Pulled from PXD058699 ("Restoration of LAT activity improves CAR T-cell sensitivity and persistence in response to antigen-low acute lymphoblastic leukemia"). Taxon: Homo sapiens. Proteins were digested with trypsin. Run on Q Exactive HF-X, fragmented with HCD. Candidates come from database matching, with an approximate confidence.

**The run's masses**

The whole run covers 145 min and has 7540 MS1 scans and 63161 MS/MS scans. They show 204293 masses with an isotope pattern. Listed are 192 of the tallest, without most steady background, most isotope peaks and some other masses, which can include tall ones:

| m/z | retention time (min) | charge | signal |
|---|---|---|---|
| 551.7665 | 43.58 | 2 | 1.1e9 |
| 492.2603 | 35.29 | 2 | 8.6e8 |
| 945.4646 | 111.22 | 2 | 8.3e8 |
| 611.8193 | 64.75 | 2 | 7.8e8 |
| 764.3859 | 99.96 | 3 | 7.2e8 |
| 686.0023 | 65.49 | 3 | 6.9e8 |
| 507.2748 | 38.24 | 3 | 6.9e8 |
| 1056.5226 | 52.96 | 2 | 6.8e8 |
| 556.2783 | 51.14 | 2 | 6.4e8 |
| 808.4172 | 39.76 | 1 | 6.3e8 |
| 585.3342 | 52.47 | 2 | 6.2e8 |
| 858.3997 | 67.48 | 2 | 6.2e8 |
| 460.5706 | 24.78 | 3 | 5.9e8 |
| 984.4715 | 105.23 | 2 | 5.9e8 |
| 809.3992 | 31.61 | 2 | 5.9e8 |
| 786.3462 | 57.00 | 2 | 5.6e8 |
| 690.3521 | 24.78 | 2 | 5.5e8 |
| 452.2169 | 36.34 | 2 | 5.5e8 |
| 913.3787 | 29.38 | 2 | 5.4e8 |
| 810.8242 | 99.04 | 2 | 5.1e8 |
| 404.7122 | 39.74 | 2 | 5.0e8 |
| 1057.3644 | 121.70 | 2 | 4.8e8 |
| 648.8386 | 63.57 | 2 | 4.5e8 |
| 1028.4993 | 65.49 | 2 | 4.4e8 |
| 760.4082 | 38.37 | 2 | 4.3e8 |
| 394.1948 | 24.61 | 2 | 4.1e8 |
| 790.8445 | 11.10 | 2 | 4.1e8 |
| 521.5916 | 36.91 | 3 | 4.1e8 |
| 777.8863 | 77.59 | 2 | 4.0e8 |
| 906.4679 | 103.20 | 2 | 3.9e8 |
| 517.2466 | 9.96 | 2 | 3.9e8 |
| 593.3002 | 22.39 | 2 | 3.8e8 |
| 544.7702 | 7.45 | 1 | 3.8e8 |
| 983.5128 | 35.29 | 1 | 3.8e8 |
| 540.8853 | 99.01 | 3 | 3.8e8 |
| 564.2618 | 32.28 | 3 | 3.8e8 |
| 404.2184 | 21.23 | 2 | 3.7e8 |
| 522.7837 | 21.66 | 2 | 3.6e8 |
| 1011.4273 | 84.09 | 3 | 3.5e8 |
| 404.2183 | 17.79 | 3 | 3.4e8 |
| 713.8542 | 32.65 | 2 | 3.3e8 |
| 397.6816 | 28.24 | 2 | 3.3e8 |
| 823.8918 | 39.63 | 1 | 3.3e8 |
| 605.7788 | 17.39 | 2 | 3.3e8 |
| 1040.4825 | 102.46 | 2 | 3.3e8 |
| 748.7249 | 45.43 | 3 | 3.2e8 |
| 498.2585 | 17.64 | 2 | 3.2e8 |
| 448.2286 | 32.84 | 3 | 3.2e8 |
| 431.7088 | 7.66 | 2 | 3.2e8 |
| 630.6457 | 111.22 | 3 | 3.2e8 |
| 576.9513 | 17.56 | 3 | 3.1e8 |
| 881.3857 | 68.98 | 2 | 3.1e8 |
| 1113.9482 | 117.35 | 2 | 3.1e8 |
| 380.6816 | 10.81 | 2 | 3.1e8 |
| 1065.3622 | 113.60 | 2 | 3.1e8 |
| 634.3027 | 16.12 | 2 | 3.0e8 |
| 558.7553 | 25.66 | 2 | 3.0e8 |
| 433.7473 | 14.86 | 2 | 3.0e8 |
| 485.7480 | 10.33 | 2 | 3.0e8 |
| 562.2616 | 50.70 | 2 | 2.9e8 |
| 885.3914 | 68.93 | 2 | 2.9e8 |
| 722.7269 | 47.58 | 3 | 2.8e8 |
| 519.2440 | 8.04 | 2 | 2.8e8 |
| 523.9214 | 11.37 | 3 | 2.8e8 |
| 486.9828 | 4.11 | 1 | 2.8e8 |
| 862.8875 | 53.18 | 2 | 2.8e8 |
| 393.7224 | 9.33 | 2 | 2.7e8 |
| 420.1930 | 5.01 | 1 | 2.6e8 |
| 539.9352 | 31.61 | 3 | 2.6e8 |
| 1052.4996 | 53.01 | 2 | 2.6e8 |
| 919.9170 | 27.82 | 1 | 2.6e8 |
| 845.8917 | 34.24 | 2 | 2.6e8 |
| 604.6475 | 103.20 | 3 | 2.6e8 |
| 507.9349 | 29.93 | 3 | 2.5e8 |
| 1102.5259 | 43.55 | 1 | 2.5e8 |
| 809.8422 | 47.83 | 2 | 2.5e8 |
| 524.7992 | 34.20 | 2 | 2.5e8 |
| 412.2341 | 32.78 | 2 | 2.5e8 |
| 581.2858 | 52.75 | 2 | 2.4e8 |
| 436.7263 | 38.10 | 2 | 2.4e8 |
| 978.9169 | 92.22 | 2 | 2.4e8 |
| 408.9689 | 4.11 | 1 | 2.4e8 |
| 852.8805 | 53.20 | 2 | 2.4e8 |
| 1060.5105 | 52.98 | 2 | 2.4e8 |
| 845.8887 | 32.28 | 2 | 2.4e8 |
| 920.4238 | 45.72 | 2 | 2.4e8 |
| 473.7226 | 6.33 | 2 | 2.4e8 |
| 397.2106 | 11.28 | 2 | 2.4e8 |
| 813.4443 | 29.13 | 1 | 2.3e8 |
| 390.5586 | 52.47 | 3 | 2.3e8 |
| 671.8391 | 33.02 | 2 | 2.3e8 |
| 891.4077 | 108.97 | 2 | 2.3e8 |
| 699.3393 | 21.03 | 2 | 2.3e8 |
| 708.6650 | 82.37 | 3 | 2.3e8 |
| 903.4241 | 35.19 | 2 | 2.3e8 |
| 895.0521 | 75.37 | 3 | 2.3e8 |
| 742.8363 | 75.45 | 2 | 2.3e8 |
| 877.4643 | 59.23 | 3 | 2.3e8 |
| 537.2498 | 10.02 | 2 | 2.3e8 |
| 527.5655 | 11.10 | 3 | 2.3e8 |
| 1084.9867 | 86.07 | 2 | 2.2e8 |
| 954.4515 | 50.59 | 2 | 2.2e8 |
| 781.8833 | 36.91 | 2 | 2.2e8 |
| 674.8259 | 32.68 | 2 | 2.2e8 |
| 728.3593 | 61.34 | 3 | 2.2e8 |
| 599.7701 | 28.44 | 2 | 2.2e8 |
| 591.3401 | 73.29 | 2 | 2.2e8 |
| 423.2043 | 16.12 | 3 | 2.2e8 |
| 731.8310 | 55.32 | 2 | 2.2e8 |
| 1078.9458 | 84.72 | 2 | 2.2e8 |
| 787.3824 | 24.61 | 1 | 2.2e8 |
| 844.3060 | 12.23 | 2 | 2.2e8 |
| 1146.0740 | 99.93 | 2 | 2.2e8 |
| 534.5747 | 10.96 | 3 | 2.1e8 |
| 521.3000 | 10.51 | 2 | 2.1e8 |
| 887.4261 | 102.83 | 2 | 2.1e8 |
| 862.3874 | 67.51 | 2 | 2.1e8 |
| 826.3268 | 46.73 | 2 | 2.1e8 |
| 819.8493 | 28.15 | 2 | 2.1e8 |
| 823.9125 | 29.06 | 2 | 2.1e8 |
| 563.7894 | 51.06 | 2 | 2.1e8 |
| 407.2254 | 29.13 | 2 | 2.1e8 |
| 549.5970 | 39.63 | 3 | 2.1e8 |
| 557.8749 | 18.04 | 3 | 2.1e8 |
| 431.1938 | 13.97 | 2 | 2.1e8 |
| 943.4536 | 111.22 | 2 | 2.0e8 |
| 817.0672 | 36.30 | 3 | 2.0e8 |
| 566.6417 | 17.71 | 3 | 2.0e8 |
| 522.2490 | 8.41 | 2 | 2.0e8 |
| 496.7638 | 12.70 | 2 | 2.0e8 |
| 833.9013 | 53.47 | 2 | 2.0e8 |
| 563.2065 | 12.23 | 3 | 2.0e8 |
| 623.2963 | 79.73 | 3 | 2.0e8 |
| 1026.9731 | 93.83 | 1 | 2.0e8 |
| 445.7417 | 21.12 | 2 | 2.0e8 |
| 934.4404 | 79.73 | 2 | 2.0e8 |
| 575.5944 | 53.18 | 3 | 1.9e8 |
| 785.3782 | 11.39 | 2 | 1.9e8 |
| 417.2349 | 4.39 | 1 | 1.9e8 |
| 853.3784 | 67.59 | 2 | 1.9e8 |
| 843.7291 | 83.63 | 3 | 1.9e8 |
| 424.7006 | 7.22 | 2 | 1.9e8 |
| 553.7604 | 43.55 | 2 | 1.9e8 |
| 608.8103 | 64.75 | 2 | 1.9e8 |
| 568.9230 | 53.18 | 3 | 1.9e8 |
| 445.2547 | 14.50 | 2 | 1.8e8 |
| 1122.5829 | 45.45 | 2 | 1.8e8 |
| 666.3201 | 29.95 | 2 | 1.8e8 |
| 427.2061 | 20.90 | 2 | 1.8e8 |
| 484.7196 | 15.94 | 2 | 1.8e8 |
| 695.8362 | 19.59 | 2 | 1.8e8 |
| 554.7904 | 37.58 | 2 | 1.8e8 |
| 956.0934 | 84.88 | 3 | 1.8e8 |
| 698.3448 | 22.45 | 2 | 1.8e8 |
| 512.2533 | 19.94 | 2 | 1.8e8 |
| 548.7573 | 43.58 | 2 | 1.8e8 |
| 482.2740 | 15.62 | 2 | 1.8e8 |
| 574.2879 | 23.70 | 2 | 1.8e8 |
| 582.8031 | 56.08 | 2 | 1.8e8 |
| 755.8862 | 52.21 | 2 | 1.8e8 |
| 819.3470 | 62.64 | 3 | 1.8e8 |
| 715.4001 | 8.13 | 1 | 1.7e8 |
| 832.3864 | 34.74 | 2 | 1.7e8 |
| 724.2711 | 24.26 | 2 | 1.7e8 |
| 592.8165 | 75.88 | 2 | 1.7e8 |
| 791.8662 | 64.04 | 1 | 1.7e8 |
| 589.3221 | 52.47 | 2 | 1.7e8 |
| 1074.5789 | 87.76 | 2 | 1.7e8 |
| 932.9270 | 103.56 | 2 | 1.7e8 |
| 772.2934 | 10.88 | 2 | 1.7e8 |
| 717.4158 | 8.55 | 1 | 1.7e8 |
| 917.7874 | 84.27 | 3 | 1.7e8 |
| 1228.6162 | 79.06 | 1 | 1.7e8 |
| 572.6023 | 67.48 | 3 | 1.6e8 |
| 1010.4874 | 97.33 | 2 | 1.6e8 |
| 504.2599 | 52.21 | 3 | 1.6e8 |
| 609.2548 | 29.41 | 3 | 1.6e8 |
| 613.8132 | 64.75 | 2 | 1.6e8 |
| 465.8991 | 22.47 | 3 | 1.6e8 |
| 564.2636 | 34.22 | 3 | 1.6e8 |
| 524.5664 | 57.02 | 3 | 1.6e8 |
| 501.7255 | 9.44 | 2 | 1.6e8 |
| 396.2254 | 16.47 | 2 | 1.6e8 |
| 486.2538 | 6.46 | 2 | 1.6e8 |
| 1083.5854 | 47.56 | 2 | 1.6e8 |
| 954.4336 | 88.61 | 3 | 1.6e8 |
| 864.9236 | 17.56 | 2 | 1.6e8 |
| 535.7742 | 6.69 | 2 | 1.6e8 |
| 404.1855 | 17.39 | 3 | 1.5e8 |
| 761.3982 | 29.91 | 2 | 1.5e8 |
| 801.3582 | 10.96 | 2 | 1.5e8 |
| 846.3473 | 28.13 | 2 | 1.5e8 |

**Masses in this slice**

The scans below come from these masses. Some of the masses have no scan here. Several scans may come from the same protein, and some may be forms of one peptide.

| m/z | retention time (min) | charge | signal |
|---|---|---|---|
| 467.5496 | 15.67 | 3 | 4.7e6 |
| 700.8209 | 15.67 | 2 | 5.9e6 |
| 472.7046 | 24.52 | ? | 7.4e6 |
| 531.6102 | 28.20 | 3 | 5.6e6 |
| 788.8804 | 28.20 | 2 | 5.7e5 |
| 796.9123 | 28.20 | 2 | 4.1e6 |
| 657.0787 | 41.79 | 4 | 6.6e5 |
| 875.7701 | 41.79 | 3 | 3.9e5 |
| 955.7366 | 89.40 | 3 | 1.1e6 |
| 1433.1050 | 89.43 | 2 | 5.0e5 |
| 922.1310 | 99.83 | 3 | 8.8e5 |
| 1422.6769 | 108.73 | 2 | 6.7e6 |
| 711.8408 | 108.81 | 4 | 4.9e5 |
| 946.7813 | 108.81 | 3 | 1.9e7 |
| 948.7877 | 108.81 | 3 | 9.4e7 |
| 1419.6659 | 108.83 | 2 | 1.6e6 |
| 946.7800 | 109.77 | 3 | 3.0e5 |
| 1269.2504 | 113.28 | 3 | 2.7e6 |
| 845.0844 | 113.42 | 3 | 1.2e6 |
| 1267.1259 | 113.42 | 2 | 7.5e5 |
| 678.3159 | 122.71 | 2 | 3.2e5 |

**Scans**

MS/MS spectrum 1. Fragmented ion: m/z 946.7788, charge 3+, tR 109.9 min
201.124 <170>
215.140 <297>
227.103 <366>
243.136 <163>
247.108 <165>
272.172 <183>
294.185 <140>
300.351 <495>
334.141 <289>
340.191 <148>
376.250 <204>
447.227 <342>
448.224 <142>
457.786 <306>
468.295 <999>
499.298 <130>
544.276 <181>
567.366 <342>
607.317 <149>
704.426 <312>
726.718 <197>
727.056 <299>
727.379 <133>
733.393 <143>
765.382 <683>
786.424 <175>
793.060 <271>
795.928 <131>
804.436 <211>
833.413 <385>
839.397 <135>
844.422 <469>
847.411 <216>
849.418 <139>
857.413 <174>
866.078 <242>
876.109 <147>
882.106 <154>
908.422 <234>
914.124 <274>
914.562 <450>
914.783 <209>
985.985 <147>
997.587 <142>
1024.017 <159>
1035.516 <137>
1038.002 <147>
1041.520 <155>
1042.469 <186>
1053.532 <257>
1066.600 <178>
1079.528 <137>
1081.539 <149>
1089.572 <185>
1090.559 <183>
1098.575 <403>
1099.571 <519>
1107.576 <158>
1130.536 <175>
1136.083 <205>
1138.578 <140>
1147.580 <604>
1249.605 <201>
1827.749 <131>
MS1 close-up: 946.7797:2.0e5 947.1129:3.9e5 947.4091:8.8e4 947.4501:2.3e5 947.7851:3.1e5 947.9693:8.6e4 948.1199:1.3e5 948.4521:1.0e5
Explained peaks: 272.172 = y2 +PR; 468.295 = y4 +PV; 567.366 = y5 +V; 704.426 = y6 +H; 914.562 = y8 +PL; 457.786 = y8++; 844.422 = y15++; 985.985 = y18++ +SPV; 1147.580 = y21++ +PPE; 201.124 = b2 +IS; 997.587 = y9-H3PO4; 499.298 = y9-H3PO4++; 1041.520 = y19-H2O++; 1098.575 = y21-H3PO4++; 1138.578 = y21-H2O++; 447.227 = b4-H3PO4; 544.276 = b5-H3PO4; 857.413 = b8-H3PO4; 1053.532 = b10-H3PO4; 914.124 = p-H3PO4+++; 294.185 = internal PVP; 607.317 = internal PPESPV
Best candidate: ISYT(+79.97)PPESPVPSYASST(+79.97)PLHVPVPR - tentative; else ISYT(+79.97)PPESPVPSYAS(+79.97)STPLHVPVPR - doubtful; else ISYT(+79.97)PPESPVPS(+79.97)YASSTPLHVPVPR - doubtful; else ISYT(+79.97)PPESPVPSYASS(+79.97)TPLHVPVPR - doubtful

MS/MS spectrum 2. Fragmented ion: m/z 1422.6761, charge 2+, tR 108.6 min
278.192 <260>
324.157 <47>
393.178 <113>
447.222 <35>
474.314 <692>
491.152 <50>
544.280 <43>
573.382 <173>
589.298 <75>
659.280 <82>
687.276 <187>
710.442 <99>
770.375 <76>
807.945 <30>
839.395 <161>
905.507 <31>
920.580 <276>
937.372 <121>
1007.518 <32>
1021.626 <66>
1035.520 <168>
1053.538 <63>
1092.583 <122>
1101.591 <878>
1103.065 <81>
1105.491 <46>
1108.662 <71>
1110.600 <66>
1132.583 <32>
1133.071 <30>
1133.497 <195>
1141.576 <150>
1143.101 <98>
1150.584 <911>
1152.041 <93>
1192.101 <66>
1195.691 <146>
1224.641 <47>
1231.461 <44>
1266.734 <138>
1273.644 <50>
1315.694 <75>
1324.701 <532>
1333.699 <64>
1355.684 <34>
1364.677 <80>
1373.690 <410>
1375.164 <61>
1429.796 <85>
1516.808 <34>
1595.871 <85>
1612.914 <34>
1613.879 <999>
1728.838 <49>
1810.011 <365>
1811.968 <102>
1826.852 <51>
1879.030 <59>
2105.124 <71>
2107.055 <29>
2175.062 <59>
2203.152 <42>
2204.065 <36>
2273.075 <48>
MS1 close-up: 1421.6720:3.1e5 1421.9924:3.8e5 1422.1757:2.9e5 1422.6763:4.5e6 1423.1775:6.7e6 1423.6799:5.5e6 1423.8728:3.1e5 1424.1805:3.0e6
Explained peaks: 278.192 = y2 +PR(+6.02); 474.314 = y4 +PV; 573.382 = y5 +V; 710.442 = y6 +H; 920.580 = y8 +PL; 1021.626 = y9 +T; 1108.662 = y10 +S; 1195.691 = y11 +S; 1266.734 = y12 +A; 1429.796 = y13 +Y; 1516.808 = y14 +S; 1613.879 = y15 +P; 1810.011 = y17 +PV; 905.507 = y17++; 1053.538 = y19++ +ES(+79.97); 1150.584 = y21++ +PP; 1231.461 = b10; 1595.871 = y15-H2O; 1879.030 = y18-H3PO4; 2105.124 = y20-H3PO4; 1101.591 = y21-H3PO4++; 1141.576 = y21-H2O++; 1192.101 = y22-H3PO4++; 1273.644 = y23-H3PO4++; 447.222 = b4-H3PO4; 544.280 = b5-H3PO4; 770.375 = b7-H3PO4; 937.372 = b8-H3PO4; 1133.497 = b10-H3PO4; 2273.075 = b21-H3PO4; 1373.690 = p-H3PO4++; 324.157 = internal PPE; 491.152 = internal PPES(+79.97); 687.276 = internal PPES(+79.97)PV
Best candidate: ISYT(+79.97)PPES(+79.97)PVPSYASSTPLHVPVPR(+6.02) - fairly confident

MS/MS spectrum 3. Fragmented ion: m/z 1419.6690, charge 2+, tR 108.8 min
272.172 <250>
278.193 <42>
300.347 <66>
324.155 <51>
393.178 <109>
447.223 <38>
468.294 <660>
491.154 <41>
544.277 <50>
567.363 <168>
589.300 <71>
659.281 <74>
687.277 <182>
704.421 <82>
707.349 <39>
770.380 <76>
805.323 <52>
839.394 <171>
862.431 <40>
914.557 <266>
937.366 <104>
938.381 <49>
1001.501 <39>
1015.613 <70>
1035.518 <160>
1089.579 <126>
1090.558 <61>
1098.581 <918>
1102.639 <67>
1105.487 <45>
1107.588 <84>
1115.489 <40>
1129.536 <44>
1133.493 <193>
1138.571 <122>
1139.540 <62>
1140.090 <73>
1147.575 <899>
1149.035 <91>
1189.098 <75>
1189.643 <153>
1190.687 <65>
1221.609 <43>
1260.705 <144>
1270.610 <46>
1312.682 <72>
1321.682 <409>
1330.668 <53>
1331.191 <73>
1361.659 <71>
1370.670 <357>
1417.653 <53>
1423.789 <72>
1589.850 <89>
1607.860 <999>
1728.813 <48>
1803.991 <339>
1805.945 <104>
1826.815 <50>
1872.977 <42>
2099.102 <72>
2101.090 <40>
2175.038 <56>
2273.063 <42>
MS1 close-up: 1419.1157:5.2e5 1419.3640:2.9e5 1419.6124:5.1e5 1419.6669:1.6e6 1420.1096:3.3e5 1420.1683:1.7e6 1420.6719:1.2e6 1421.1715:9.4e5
Relative to scan 2, this peptide measures about 6.01 Da lighter. Moved by the same mass: that scan's y2 to 272.172, y4 to 468.294, y5 to 567.363, y6 to 704.421, y8 to 914.557.
Explained peaks: 272.172 = y2 +PR; 468.294 = y4 +PV; 567.363 = y5 +V; 704.421 = y6 +H; 914.557 = y8 +PL; 1015.613 = y9 +T; 1102.639 = y10 +S; 1260.705 = y12 +AS; 1423.789 = y13 +Y; 1607.860 = y15 +PS; 1803.991 = y17 +PV; 1147.575 = y21++; 1589.850 = y15-H2O; 1872.977 = y18-H3PO4; 2099.102 = y20-H3PO4; 1098.581 = y21-H3PO4++; 1138.571 = y21-H2O++; 1189.098 = y22-H3PO4++; 1270.610 = y23-H3PO4++; 447.223 = b4-H3PO4; 544.277 = b5-H3PO4; 770.380 = b7-H3PO4; 937.366 = b8-H3PO4; 1133.493 = b10-H3PO4; 1826.815 = b17-H3PO4; 2273.063 = b21-H3PO4; 1370.670 = p-H3PO4++; 324.155 = internal PPE; 491.154 = internal PPES(+79.97); 687.277 = internal PPES(+79.97)PV
Best candidate: ISYT(+79.97)PPES(+79.97)PVPSYASSTPLHVPVPR - fairly confident

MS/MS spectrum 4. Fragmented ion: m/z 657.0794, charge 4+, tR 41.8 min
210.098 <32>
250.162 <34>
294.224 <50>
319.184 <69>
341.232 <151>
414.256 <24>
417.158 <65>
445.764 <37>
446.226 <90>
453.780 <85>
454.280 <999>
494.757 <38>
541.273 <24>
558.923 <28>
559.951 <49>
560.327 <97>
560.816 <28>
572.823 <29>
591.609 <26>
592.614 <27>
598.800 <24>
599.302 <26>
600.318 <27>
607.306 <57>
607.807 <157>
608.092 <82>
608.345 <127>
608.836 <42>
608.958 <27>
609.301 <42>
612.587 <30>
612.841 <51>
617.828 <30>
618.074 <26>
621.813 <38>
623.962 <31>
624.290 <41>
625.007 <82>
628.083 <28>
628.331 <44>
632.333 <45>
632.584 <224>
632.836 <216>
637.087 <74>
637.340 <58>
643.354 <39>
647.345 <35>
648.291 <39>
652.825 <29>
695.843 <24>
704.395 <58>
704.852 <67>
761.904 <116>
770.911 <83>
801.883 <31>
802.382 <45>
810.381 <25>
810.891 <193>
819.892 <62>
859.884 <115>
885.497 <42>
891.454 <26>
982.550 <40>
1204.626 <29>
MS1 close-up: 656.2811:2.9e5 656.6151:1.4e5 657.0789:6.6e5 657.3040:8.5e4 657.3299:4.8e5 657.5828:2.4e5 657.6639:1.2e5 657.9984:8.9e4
Explained peaks: 294.224 = y2 +LR(+6.02); 341.232 = y5++ +QR(+6.02)P; 454.280 = y7++ +PE; 560.327 = y9++ +PD; 250.162 = b2 +SR(+6.02); 417.158 = b3 +S(+79.97); 621.813 = b10++; 859.884 = b14++; 445.764 = y7-NH3++; 643.354 = y11-H3PO4++; 319.184 = b3-H3PO4; 572.823 = b10-H3PO4++; 704.852 = b12-H3PO4++; 810.891 = b14-H3PO4++; 632.584 = p-H3PO4++++; 652.825 = p-NH3++++; 632.836 = p-H3PO4++++ isotope
Best candidate: SR(+6.02)S(+79.97)PITTNHR(+6.02)PS(+79.97)PDPEQR(+6.02)PLR(+6.02) - fairly confident

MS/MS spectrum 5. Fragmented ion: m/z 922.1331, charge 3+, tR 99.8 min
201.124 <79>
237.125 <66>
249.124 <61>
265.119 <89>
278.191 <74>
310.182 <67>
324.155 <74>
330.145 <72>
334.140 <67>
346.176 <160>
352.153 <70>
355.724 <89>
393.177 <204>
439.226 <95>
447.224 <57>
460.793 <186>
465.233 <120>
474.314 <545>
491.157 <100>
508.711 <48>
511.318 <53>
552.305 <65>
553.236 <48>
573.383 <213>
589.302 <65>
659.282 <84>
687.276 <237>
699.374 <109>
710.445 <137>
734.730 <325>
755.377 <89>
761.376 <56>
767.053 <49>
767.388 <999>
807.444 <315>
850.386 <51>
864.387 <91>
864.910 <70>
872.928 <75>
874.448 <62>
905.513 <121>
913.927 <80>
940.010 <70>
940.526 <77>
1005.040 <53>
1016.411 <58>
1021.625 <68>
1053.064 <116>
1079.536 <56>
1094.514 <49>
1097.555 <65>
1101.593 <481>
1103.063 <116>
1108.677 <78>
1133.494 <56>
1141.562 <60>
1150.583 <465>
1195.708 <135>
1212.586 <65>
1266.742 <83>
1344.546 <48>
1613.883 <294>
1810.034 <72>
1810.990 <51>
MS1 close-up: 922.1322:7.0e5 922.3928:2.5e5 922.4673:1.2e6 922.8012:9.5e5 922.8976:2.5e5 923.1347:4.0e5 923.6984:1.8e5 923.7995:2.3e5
Against scan 2, this peptide measures about 79.96 Da lighter. The peaks in common include that scan's y6, y9, y10, y11, y12, y15, y17++ and y21++.
Explained peaks: 278.191 = y2 +PR(+6.02); 474.314 = y4 +PV; 573.383 = y5 +V; 710.445 = y6 +H; 355.724 = y6++; 460.793 = y8++ +PL; 1021.625 = y9 +T; 511.318 = y9++; 1108.677 = y10 +S; 1195.708 = y11 +S; 1266.742 = y12 +A; 1613.883 = y15 +PSY; 807.444 = y15++; 905.513 = y17++ +PV; 1150.583 = y21++; 201.124 = b2 +IS; 465.233 = b4 +YT; 940.010 = y18-H3PO4++; 1053.064 = y20-H3PO4++; 1101.593 = y21-H3PO4++; 1141.562 = y21-H2O++; 346.176 = b3-H2O; 447.224 = b4-H2O; 1133.494 = b10-H2O; 237.125 = internal YT-CO; 265.119 = internal YT; 324.155 = internal PPE; 334.140 = internal SYT-H2O; 352.153 = internal SYT; 491.157 = internal PPES(+79.97); 687.276 = internal PPES(+79.97)PV
Best candidate: ISYTPPES(+79.97)PVPSYASSTPLHVPVPR(+6.02) - confident

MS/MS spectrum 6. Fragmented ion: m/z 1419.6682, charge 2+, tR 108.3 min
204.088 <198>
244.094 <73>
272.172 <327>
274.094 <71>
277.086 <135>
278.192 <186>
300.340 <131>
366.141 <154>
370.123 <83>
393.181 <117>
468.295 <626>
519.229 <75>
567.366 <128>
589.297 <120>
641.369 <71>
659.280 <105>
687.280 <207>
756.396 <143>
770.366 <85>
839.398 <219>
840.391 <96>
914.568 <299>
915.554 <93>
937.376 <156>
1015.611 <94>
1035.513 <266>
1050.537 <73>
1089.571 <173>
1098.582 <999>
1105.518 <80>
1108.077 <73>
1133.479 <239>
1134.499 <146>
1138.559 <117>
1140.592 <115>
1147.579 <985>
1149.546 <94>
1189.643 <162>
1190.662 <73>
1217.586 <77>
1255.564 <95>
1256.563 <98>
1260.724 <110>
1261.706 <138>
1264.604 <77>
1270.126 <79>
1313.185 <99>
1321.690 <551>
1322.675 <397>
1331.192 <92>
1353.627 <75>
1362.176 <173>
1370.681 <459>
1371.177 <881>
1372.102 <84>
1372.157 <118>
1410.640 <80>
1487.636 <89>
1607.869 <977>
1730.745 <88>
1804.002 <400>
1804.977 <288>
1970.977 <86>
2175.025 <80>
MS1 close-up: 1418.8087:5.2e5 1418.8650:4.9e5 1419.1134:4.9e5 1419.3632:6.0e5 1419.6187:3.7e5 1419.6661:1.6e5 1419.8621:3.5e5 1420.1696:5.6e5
Same precursor as scan 3. Recurring here: that scan's y4, y5, y8, y9, y12, y15, y17 and y21++.
Explained peaks: 272.172 = y2 +PR; 468.295 = y4 +PV; 567.366 = y5 +V; 914.568 = y8 +PLH; 1015.611 = y9 +T; 1260.724 = y12 +ASS; 1607.869 = y15 +PSY; 1804.002 = y17 +PV; 1970.977 = y18 +S(+79.97); 1050.537 = y19++ +E; 1147.579 = y21++ +PP; 1098.582 = y21-H3PO4++; 1138.559 = y21-H2O++; 770.366 = b7-H3PO4; 937.376 = b8-H3PO4; 1133.479 = b10-H3PO4; 1370.681 = p-H3PO4++; 1410.640 = p-H2O++; 687.280 = internal PPES(+79.97)PV; 1371.177 = p-H3PO4++ isotope
Best candidate: ISYT(+79.97)PPES(+79.97)PVPSYASSTPLHVPVPR - tentative; else IS(+79.97)YTPPES(+79.97)PVPSYASSTPLHVPVPR - doubtful

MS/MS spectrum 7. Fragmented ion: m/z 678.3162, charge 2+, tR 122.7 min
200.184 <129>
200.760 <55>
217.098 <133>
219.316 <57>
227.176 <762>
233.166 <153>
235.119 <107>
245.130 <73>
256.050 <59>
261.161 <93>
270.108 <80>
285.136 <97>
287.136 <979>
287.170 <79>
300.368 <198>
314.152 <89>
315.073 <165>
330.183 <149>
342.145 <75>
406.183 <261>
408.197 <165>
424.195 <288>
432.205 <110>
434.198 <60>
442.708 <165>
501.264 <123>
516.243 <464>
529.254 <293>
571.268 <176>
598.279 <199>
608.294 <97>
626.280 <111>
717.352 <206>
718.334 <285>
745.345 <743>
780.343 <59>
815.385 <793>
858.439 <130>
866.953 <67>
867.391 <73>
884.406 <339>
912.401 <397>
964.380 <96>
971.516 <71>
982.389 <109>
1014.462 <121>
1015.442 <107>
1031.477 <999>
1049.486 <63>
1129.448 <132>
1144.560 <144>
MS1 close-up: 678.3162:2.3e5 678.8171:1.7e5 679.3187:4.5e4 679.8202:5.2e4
Explained peaks: 287.136 = y3 +PGN; 424.195 = y4 +H; 571.268 = y5 +F; 718.334 = y6 +F; 815.385 = y7 +P; 408.197 = y7++; 982.389 = y8 +S(+79.97); 1129.448 = y9 +F; 227.176 = b2 +IL; 270.108 = y3-NH3; 406.183 = y4-H2O; 884.406 = y8-H3PO4; 964.380 = y8-H2O; 442.708 = y8-H3PO4++; 1031.477 = y9-H3PO4; 516.243 = y9-H3PO4++; 1144.560 = y10-H3PO4; 971.516 = b8-H3PO4; 233.166 = internal LF-CO; 235.119 = internal HP; 245.130 = internal PF; 261.161 = internal LF; 285.136 = internal FH; 315.073 = internal FS(+79.97); 432.205 = internal FFH; 529.254 = internal PFFH
Best candidate: ILFS(+79.97)PFFHPGN - confident

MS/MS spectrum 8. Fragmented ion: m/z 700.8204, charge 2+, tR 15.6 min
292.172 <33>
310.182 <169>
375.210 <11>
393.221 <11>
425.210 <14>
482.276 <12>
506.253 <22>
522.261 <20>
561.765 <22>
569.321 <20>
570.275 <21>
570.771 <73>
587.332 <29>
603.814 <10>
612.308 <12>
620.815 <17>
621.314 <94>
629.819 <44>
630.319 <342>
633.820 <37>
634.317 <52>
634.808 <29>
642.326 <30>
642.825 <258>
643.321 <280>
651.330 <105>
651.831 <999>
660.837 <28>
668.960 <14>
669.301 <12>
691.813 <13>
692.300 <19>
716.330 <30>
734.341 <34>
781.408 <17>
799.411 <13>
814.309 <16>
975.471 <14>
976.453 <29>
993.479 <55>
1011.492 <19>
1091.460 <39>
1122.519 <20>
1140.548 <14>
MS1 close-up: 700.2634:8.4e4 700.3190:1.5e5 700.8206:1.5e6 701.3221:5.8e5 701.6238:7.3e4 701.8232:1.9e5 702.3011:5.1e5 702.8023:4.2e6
Explained peaks: 310.182 = y2 +ER(+6.02); 425.210 = y3 +D; 587.332 = y4 +R(+6.02); 799.411 = y6 +PD; 814.309 = b6; 1091.460 = b8 +R(+6.02)D; 292.172 = y2-H2O; 569.321 = y4-H2O; 781.408 = y6-H2O; 570.771 = y9-H3PO4++; 375.210 = b3-H3PO4; 716.330 = b6-H3PO4; 993.479 = b8-H3PO4; 1122.519 = b9-H3PO4; 561.765 = b9-H3PO4++; 651.831 = p-H3PO4++; 691.813 = p-H2O++; 692.300 = p-NH3++
Best candidate: R(+6.02)T(+79.97)EEPDR(+6.02)DER(+6.02) - confident

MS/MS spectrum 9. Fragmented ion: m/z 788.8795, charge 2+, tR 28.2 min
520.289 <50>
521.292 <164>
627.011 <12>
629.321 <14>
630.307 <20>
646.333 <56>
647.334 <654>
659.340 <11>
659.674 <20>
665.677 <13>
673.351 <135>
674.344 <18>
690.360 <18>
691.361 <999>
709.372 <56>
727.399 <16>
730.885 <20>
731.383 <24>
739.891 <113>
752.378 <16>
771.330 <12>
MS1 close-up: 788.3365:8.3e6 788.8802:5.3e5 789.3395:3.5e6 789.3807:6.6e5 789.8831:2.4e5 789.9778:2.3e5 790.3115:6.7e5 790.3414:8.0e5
Explained peaks: no ion series assigned
Best candidate: not identified

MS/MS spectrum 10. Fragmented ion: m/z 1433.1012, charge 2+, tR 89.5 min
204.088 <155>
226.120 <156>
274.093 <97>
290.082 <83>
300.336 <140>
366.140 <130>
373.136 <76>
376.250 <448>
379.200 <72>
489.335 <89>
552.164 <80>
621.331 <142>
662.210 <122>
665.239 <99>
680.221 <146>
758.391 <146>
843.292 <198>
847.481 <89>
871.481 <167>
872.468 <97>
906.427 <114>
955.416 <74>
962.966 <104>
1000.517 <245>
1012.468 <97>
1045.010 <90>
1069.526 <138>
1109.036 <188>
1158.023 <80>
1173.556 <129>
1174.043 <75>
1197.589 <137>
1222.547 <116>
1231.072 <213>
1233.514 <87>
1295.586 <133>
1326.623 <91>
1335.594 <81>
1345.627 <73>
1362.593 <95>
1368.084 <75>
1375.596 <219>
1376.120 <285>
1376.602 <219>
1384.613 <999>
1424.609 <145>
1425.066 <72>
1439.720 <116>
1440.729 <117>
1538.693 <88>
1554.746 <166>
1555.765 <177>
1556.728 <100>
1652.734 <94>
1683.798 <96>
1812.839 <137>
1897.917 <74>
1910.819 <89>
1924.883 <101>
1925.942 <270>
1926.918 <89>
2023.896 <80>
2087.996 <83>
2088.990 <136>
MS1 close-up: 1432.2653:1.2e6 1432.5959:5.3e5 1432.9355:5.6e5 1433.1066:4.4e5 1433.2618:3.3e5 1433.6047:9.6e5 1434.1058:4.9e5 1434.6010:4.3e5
Explained peaks: 552.164 = y4; 680.221 = y5 +Q; 843.292 = y6 +Y; 379.200 = b3 +TDR(+6.02); 621.331 = b5 +LE; 758.391 = b6 +H; 871.481 = b7 +L; 1000.517 = b8 +E; 1295.586 = b10 +S(+79.97)Q; 1424.609 = b11 +E; 1652.734 = b13 +LD; 955.416 = b15++ +EQ; 290.082 = y2-H2O; 662.210 = y5-H2O; 1069.526 = b9-H3PO4; 1197.589 = b10-H3PO4; 1326.623 = b11-H3PO4; 1439.720 = b12-H3PO4; 1554.746 = b13-H3PO4; 1683.798 = b14-H3PO4; 906.427 = b15-H3PO4++; 962.966 = b16-H3PO4++; 2087.996 = b17-H3PO4; 373.136 = internal DEQ; 1440.729 = b12-H3PO4 isotope; 2088.990 = b17-H3PO4 isotope
Best candidate: TDR(+6.02)LEHLES(+79.97)QELDEQIYQEDEC(+57.02) - confident

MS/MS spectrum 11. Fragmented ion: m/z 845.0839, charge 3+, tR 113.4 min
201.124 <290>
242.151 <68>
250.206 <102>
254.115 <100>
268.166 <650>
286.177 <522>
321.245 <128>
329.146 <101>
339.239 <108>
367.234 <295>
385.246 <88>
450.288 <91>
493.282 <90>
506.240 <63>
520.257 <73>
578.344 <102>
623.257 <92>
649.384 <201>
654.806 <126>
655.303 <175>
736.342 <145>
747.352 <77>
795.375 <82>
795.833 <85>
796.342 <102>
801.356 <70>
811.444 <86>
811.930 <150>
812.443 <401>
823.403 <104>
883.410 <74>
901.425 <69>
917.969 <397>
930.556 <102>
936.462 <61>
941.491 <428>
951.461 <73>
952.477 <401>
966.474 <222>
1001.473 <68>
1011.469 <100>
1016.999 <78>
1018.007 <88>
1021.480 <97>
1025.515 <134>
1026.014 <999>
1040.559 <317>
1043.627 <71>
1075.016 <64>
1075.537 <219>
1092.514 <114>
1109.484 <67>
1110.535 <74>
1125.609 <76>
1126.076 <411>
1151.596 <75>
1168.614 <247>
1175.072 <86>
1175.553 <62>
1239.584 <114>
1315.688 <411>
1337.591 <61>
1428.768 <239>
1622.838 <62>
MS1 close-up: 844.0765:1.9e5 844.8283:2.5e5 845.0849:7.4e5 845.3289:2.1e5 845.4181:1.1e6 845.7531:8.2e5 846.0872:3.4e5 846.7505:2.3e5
Explained peaks: 250.206 = y2 +VK(+4.03); 321.245 = y3 +A; 450.288 = y4 +E; 578.344 = y5 +Q; 649.384 = y6 +A; 812.443 = y7 +Y; 941.491 = y8 +E; 1040.559 = y9 +V; 1168.614 = y10 +Q; 1315.688 = y11 +F; 1428.768 = y12 +L; 1622.838 = y14 +GH; 811.930 = y14++; 917.969 = y16++ +PD; 1001.473 = y17++ +S(+79.97); 1075.016 = y18++ +F; 1175.072 = y20++ +TV; 286.177 = b3 +AIT; 385.246 = b4 +V; 747.352 = b13++; 1151.596 = y10-NH3; 952.477 = y17-H3PO4++; 1026.014 = y18-H3PO4++; 1075.537 = y19-H3PO4++; 1126.076 = y20-H3PO4++; 268.166 = b3-H2O; 367.234 = b4-H2O; 201.124 = internal TV; 329.146 = internal AQE; 520.257 = internal PDGHL
Best candidate: AITVFS(+79.97)PDGHLFQVEYAQEAVK(+4.03) - confident

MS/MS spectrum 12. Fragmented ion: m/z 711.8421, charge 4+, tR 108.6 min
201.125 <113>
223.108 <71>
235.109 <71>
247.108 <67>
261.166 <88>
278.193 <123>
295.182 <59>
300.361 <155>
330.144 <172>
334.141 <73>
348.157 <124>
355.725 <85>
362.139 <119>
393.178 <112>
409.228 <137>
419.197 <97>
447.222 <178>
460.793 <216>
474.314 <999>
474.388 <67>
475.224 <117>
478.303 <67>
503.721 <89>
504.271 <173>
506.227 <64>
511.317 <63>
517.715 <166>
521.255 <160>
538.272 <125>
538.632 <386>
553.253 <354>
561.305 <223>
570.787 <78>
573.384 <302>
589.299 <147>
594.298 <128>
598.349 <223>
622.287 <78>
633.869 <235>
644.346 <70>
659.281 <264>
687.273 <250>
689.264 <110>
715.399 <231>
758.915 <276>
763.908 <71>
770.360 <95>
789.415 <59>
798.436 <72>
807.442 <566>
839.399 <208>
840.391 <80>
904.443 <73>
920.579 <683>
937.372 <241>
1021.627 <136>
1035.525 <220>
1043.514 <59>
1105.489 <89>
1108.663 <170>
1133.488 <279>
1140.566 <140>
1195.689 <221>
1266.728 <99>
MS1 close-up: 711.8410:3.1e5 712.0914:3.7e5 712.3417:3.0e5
The same neutral mass as scan 2, in a different charge state and at about the same time. The peaks in common include that scan's y2, y4, y5, y8, y9, y10, y11 and y12.
Explained peaks: 278.193 = y2 +PR(+6.02); 474.314 = y4 +PV; 573.384 = y5 +V; 355.725 = y6++ +H; 920.579 = y8 +PL; 460.793 = y8++; 1021.627 = y9 +T; 511.317 = y9++; 1108.663 = y10 +S; 1195.689 = y11 +S; 598.349 = y11++; 1266.728 = y12 +A; 633.869 = y12++; 715.399 = y13++ +Y; 758.915 = y14++ +S; 807.442 = y15++ +P; 538.632 = y15+++; 201.125 = b2 +IS; 261.166 = y2-NH3; 798.436 = y15-H2O++; 447.222 = b4-H3PO4; 937.372 = b8-H3PO4; 1133.488 = b10-H3PO4; 235.109 = internal YA; 330.144 = internal PSY-H2O; 348.157 = internal PSY; 506.227 = internal PSYAS; 687.273 = internal PPES(+79.97)PV
Best candidate: ISYT(+79.97)PPES(+79.97)PVPSYASSTPLHVPVPR(+6.02) - fairly confident; else IS(+79.97)YTPPES(+79.97)PVPSYASSTPLHVPVPR(+6.02) - doubtful

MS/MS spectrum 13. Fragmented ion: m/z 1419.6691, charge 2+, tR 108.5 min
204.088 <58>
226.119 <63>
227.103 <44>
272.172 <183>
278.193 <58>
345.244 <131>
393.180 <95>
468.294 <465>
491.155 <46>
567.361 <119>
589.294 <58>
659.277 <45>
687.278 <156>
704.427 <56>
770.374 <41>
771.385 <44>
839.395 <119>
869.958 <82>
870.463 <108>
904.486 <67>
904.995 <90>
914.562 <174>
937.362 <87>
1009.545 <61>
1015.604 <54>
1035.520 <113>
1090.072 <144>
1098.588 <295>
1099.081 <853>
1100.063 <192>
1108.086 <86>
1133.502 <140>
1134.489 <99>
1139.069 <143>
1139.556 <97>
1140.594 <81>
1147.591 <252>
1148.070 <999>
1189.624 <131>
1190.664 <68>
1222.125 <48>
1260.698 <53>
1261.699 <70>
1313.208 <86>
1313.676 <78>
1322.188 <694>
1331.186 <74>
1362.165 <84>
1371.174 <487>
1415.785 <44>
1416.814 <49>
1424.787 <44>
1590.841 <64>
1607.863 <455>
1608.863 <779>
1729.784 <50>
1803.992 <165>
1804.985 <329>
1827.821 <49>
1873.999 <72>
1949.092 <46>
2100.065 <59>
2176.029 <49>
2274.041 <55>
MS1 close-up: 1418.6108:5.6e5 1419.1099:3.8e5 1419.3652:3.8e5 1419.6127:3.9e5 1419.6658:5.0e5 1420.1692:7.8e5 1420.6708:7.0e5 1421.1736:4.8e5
The same precursor as scan 3 and at about the same time. Shared peaks include that scan's y4, y5, y6, y8, y9, y12, y15 and y17.
Explained peaks: 272.172 = y2 +PR; 468.294 = y4 +PV; 567.361 = y5 +V; 704.427 = y6 +H; 914.562 = y8 +PL; 1015.604 = y9 +T; 1260.698 = y12 +ASS; 1607.863 = y15 +PSY; 1803.992 = y17 +PV; 1590.841 = y15-NH3; 1098.588 = y21-H3PO4++; 1139.069 = y21-NH3++; 770.374 = b7-H3PO4; 937.362 = b8-H3PO4; 1133.502 = b10-H3PO4; 491.155 = internal PPES(+79.97); 687.278 = internal PPES(+79.97)PV; 1261.699 = y12 isotope; 1608.863 = y15 isotope; 1804.985 = y17 isotope
Best candidate: ISYT(+79.97)PPES(+79.97)PVPSYASSTPLHVPVPR - tentative; else IS(+79.97)YTPPES(+79.97)PVPSYASSTPLHVPVPR - doubtful

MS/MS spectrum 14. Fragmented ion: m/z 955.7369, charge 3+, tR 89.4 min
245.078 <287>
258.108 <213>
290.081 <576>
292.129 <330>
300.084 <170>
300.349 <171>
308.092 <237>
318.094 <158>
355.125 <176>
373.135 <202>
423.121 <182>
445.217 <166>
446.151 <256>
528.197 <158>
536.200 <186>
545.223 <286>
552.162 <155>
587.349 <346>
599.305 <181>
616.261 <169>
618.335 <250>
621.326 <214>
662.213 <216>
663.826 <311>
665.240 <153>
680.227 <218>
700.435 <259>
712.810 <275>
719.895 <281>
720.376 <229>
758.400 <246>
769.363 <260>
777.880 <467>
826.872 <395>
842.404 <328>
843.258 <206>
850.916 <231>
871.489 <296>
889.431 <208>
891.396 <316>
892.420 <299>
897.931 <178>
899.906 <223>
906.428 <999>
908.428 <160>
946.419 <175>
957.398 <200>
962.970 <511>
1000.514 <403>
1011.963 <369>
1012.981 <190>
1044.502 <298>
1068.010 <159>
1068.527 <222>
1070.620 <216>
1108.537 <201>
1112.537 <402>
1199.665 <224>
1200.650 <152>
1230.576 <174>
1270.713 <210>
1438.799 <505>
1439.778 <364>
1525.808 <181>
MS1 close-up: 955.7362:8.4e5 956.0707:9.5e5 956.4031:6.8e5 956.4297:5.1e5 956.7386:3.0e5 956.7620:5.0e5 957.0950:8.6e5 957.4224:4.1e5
Same neutral mass as scan 10, at another charge and at about the same time. Recurring here: that scan's b5, b6, b7, b8, y4 and y5.
Explained peaks: 308.092 = y2 +EC(+57.02); 423.121 = y3 +D; 552.162 = y4 +E; 680.227 = y5 +Q; 621.326 = b5; 758.400 = b6 +H; 871.489 = b7 +L; 1000.514 = b8 +E; 712.810 = b11++ +S(+79.97)QE; 769.363 = b12++ +L; 826.872 = b13++ +D; 891.396 = b14++ +E; 1011.963 = b16++ +QI; 290.081 = y2-H2O; 662.213 = y5-H2O; 599.305 = b10-H3PO4++; 663.826 = b11-H3PO4++; 720.376 = b12-H3PO4++; 777.880 = b13-H3PO4++; 842.404 = b14-H3PO4++; 906.428 = b15-H3PO4++; 946.419 = b15-H2O++; 962.970 = b16-H3PO4++; 1044.502 = b17-H3PO4++; 1108.537 = b18-H3PO4++; 1230.576 = b20-H3PO4++; 245.078 = internal DE; 258.108 = internal QE; 292.129 = internal YQ; 355.125 = internal DEQ-H2O; 373.135 = internal DEQ; 536.200 = internal YQED
Best candidate: TDR(+6.02)LEHLES(+79.97)QELDEQIYQEDEC(+57.02) - confident

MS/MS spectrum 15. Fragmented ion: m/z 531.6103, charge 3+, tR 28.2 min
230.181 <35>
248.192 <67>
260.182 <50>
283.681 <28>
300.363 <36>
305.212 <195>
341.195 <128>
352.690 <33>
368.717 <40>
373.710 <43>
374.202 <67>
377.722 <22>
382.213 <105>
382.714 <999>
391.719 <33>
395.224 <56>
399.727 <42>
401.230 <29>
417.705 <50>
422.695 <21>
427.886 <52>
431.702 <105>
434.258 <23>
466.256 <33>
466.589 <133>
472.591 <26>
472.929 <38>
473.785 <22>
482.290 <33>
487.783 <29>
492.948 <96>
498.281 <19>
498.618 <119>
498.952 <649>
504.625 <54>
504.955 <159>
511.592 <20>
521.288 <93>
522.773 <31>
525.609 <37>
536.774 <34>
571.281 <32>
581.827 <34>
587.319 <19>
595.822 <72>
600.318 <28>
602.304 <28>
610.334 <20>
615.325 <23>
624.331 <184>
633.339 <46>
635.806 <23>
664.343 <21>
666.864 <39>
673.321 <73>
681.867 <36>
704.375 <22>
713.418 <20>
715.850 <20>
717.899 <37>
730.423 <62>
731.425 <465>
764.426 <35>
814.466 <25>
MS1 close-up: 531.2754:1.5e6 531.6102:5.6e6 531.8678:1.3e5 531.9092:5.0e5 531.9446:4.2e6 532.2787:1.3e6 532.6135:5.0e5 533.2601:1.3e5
Explained peaks: 248.192 = y2 +PK(+4.03); 305.212 = y3 +G; 434.258 = y4 +E; 521.288 = y5 +S; 731.425 = y7 +PI; 715.850 = y13++; 260.182 = b2 +R(+6.02)P; 283.681 = b5++ +SGR(+6.02); 341.195 = b6++ +D; 431.702 = b7++ +T(+79.97); 536.774 = b9++ +PI; 673.321 = b12++ +SEG; 230.181 = y2-H2O; 713.418 = y7-H2O; 814.466 = y8-H3PO4; 666.864 = y13-H3PO4++; 764.426 = b7-H3PO4; 382.714 = b7-H3PO4++; 422.695 = b7-H2O++; 487.783 = b9-H3PO4++; 571.281 = b10-H2O++; 595.822 = b11-H3PO4++; 635.806 = b11-H2O++; 624.331 = b12-H3PO4++; 498.952 = p-H3PO4+++; 525.609 = p-H2O+++
Best candidate: R(+6.02)PSGR(+6.02)DT(+79.97)PISEGPK(+4.03) - confident

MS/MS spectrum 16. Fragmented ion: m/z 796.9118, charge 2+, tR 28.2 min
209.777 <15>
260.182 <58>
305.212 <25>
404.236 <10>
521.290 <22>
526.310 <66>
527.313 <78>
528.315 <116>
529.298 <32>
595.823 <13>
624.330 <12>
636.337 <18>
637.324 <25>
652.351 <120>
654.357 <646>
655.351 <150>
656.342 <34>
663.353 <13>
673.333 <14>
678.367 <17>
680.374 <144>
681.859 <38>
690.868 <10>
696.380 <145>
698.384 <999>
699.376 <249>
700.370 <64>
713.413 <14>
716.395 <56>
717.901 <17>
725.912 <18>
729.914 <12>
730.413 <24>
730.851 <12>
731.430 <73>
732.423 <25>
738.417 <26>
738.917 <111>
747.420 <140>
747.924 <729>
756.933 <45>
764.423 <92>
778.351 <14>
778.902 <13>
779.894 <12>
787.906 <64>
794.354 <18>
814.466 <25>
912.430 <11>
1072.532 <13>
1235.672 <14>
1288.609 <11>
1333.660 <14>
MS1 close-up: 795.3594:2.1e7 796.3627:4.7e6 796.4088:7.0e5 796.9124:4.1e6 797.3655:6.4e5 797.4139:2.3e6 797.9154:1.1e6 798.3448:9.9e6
Same neutral mass as scan 15, in a different charge state and at about the same time. The peaks in common include scan 15's b2, y3, y5 and y7.
Explained peaks: 305.212 = y3 +GPK(+4.03); 521.290 = y5 +SE; 731.430 = y7 +PI; 912.430 = y8 +T(+79.97); 1333.660 = y12; 260.182 = b2 +R(+6.02)P; 404.236 = b4 +SG; 1072.532 = b9; 1288.609 = b11 +SE; 713.413 = y7-H2O; 814.466 = y8-H3PO4; 1235.672 = y12-H3PO4; 764.423 = b7-H3PO4; 595.823 = b11-H3PO4++; 624.330 = b12-H3PO4++; 747.924 = p-H3PO4++; 787.906 = p-H2O++
Best candidate: R(+6.02)PSGR(+6.02)DT(+79.97)PISEGPK(+4.03) - fairly confident

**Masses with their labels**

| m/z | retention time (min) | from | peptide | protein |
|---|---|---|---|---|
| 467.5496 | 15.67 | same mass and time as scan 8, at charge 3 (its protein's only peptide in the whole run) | R(+6.02)T(+79.97)EEPDR(+6.02)DER(+6.02) | LUC7L3 (rests on one peptide) |
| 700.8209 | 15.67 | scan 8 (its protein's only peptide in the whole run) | R(+6.02)T(+79.97)EEPDR(+6.02)DER(+6.02) | LUC7L3 (rests on one peptide) |
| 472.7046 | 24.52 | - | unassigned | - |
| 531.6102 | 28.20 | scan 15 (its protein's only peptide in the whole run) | R(+6.02)PSGR(+6.02)DT(+79.97)PISEGPK(+4.03) | KIF14 (rests on one peptide) |
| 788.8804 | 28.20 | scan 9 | unassigned | - |
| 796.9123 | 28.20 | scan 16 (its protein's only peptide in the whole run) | R(+6.02)PSGR(+6.02)DT(+79.97)PISEGPK(+4.03) | KIF14 (rests on one peptide) |
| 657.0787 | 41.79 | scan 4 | SR(+6.02)S(+79.97)PITTNHR(+6.02)PS(+79.97)PDPEQR(+6.02)PLR(+6.02) | ETV6 |
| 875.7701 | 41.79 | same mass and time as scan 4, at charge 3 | SR(+6.02)S(+79.97)PITTNHR(+6.02)PS(+79.97)PDPEQR(+6.02)PLR(+6.02) | ETV6 |
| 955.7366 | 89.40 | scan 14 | TDR(+6.02)LEHLES(+79.97)QELDEQIYQEDEC(+57.02) | ETV6 |
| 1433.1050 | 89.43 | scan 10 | TDR(+6.02)LEHLES(+79.97)QELDEQIYQEDEC(+57.02) | ETV6 |
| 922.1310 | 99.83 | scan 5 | ISYTPPES(+79.97)PVPSYASSTPLHVPVPR(+6.02) | ETV6 |
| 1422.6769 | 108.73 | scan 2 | ISYT(+79.97)PPES(+79.97)PVPSYASSTPLHVPVPR(+6.02) | ETV6 |
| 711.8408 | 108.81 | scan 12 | ISYT(+79.97)PPES(+79.97)PVPSYASSTPLHVPVPR(+6.02) (site uncertain) | ETV6 |
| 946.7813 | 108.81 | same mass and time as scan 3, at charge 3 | ISYT(+79.97)PPES(+79.97)PVPSYASSTPLHVPVPR | ETV6 |
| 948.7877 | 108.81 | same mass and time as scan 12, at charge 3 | ISYT(+79.97)PPES(+79.97)PVPSYASSTPLHVPVPR(+6.02) (site uncertain) | ETV6 |
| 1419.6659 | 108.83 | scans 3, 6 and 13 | ISYT(+79.97)PPES(+79.97)PVPSYASSTPLHVPVPR | ETV6 |
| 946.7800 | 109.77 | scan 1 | ISYT(+79.97)PPESPVPSYASST(+79.97)PLHVPVPR (site uncertain) | ETV6 |
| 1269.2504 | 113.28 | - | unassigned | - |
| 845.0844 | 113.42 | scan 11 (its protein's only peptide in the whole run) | AITVFS(+79.97)PDGHLFQVEYAQEAVK(+4.03) | PSMA8 (or a close relative) (rests on one peptide) |
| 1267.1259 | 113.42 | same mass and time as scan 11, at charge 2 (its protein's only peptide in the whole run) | AITVFS(+79.97)PDGHLFQVEYAQEAVK(+4.03) | PSMA8 (or a close relative) (rests on one peptide) |
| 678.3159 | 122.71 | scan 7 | ILFS(+79.97)PFFHPGN | ETV6 |

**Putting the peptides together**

- Scans 1, 2, 3, 4, 5, 6, 7, 10, 12, 13 and 14: 4 peptides of Transcription factor ETV6 (ETV6, P41212). These scans cover residues 15-39, 128-138, 182-202 and 431-452 of its 452 residues.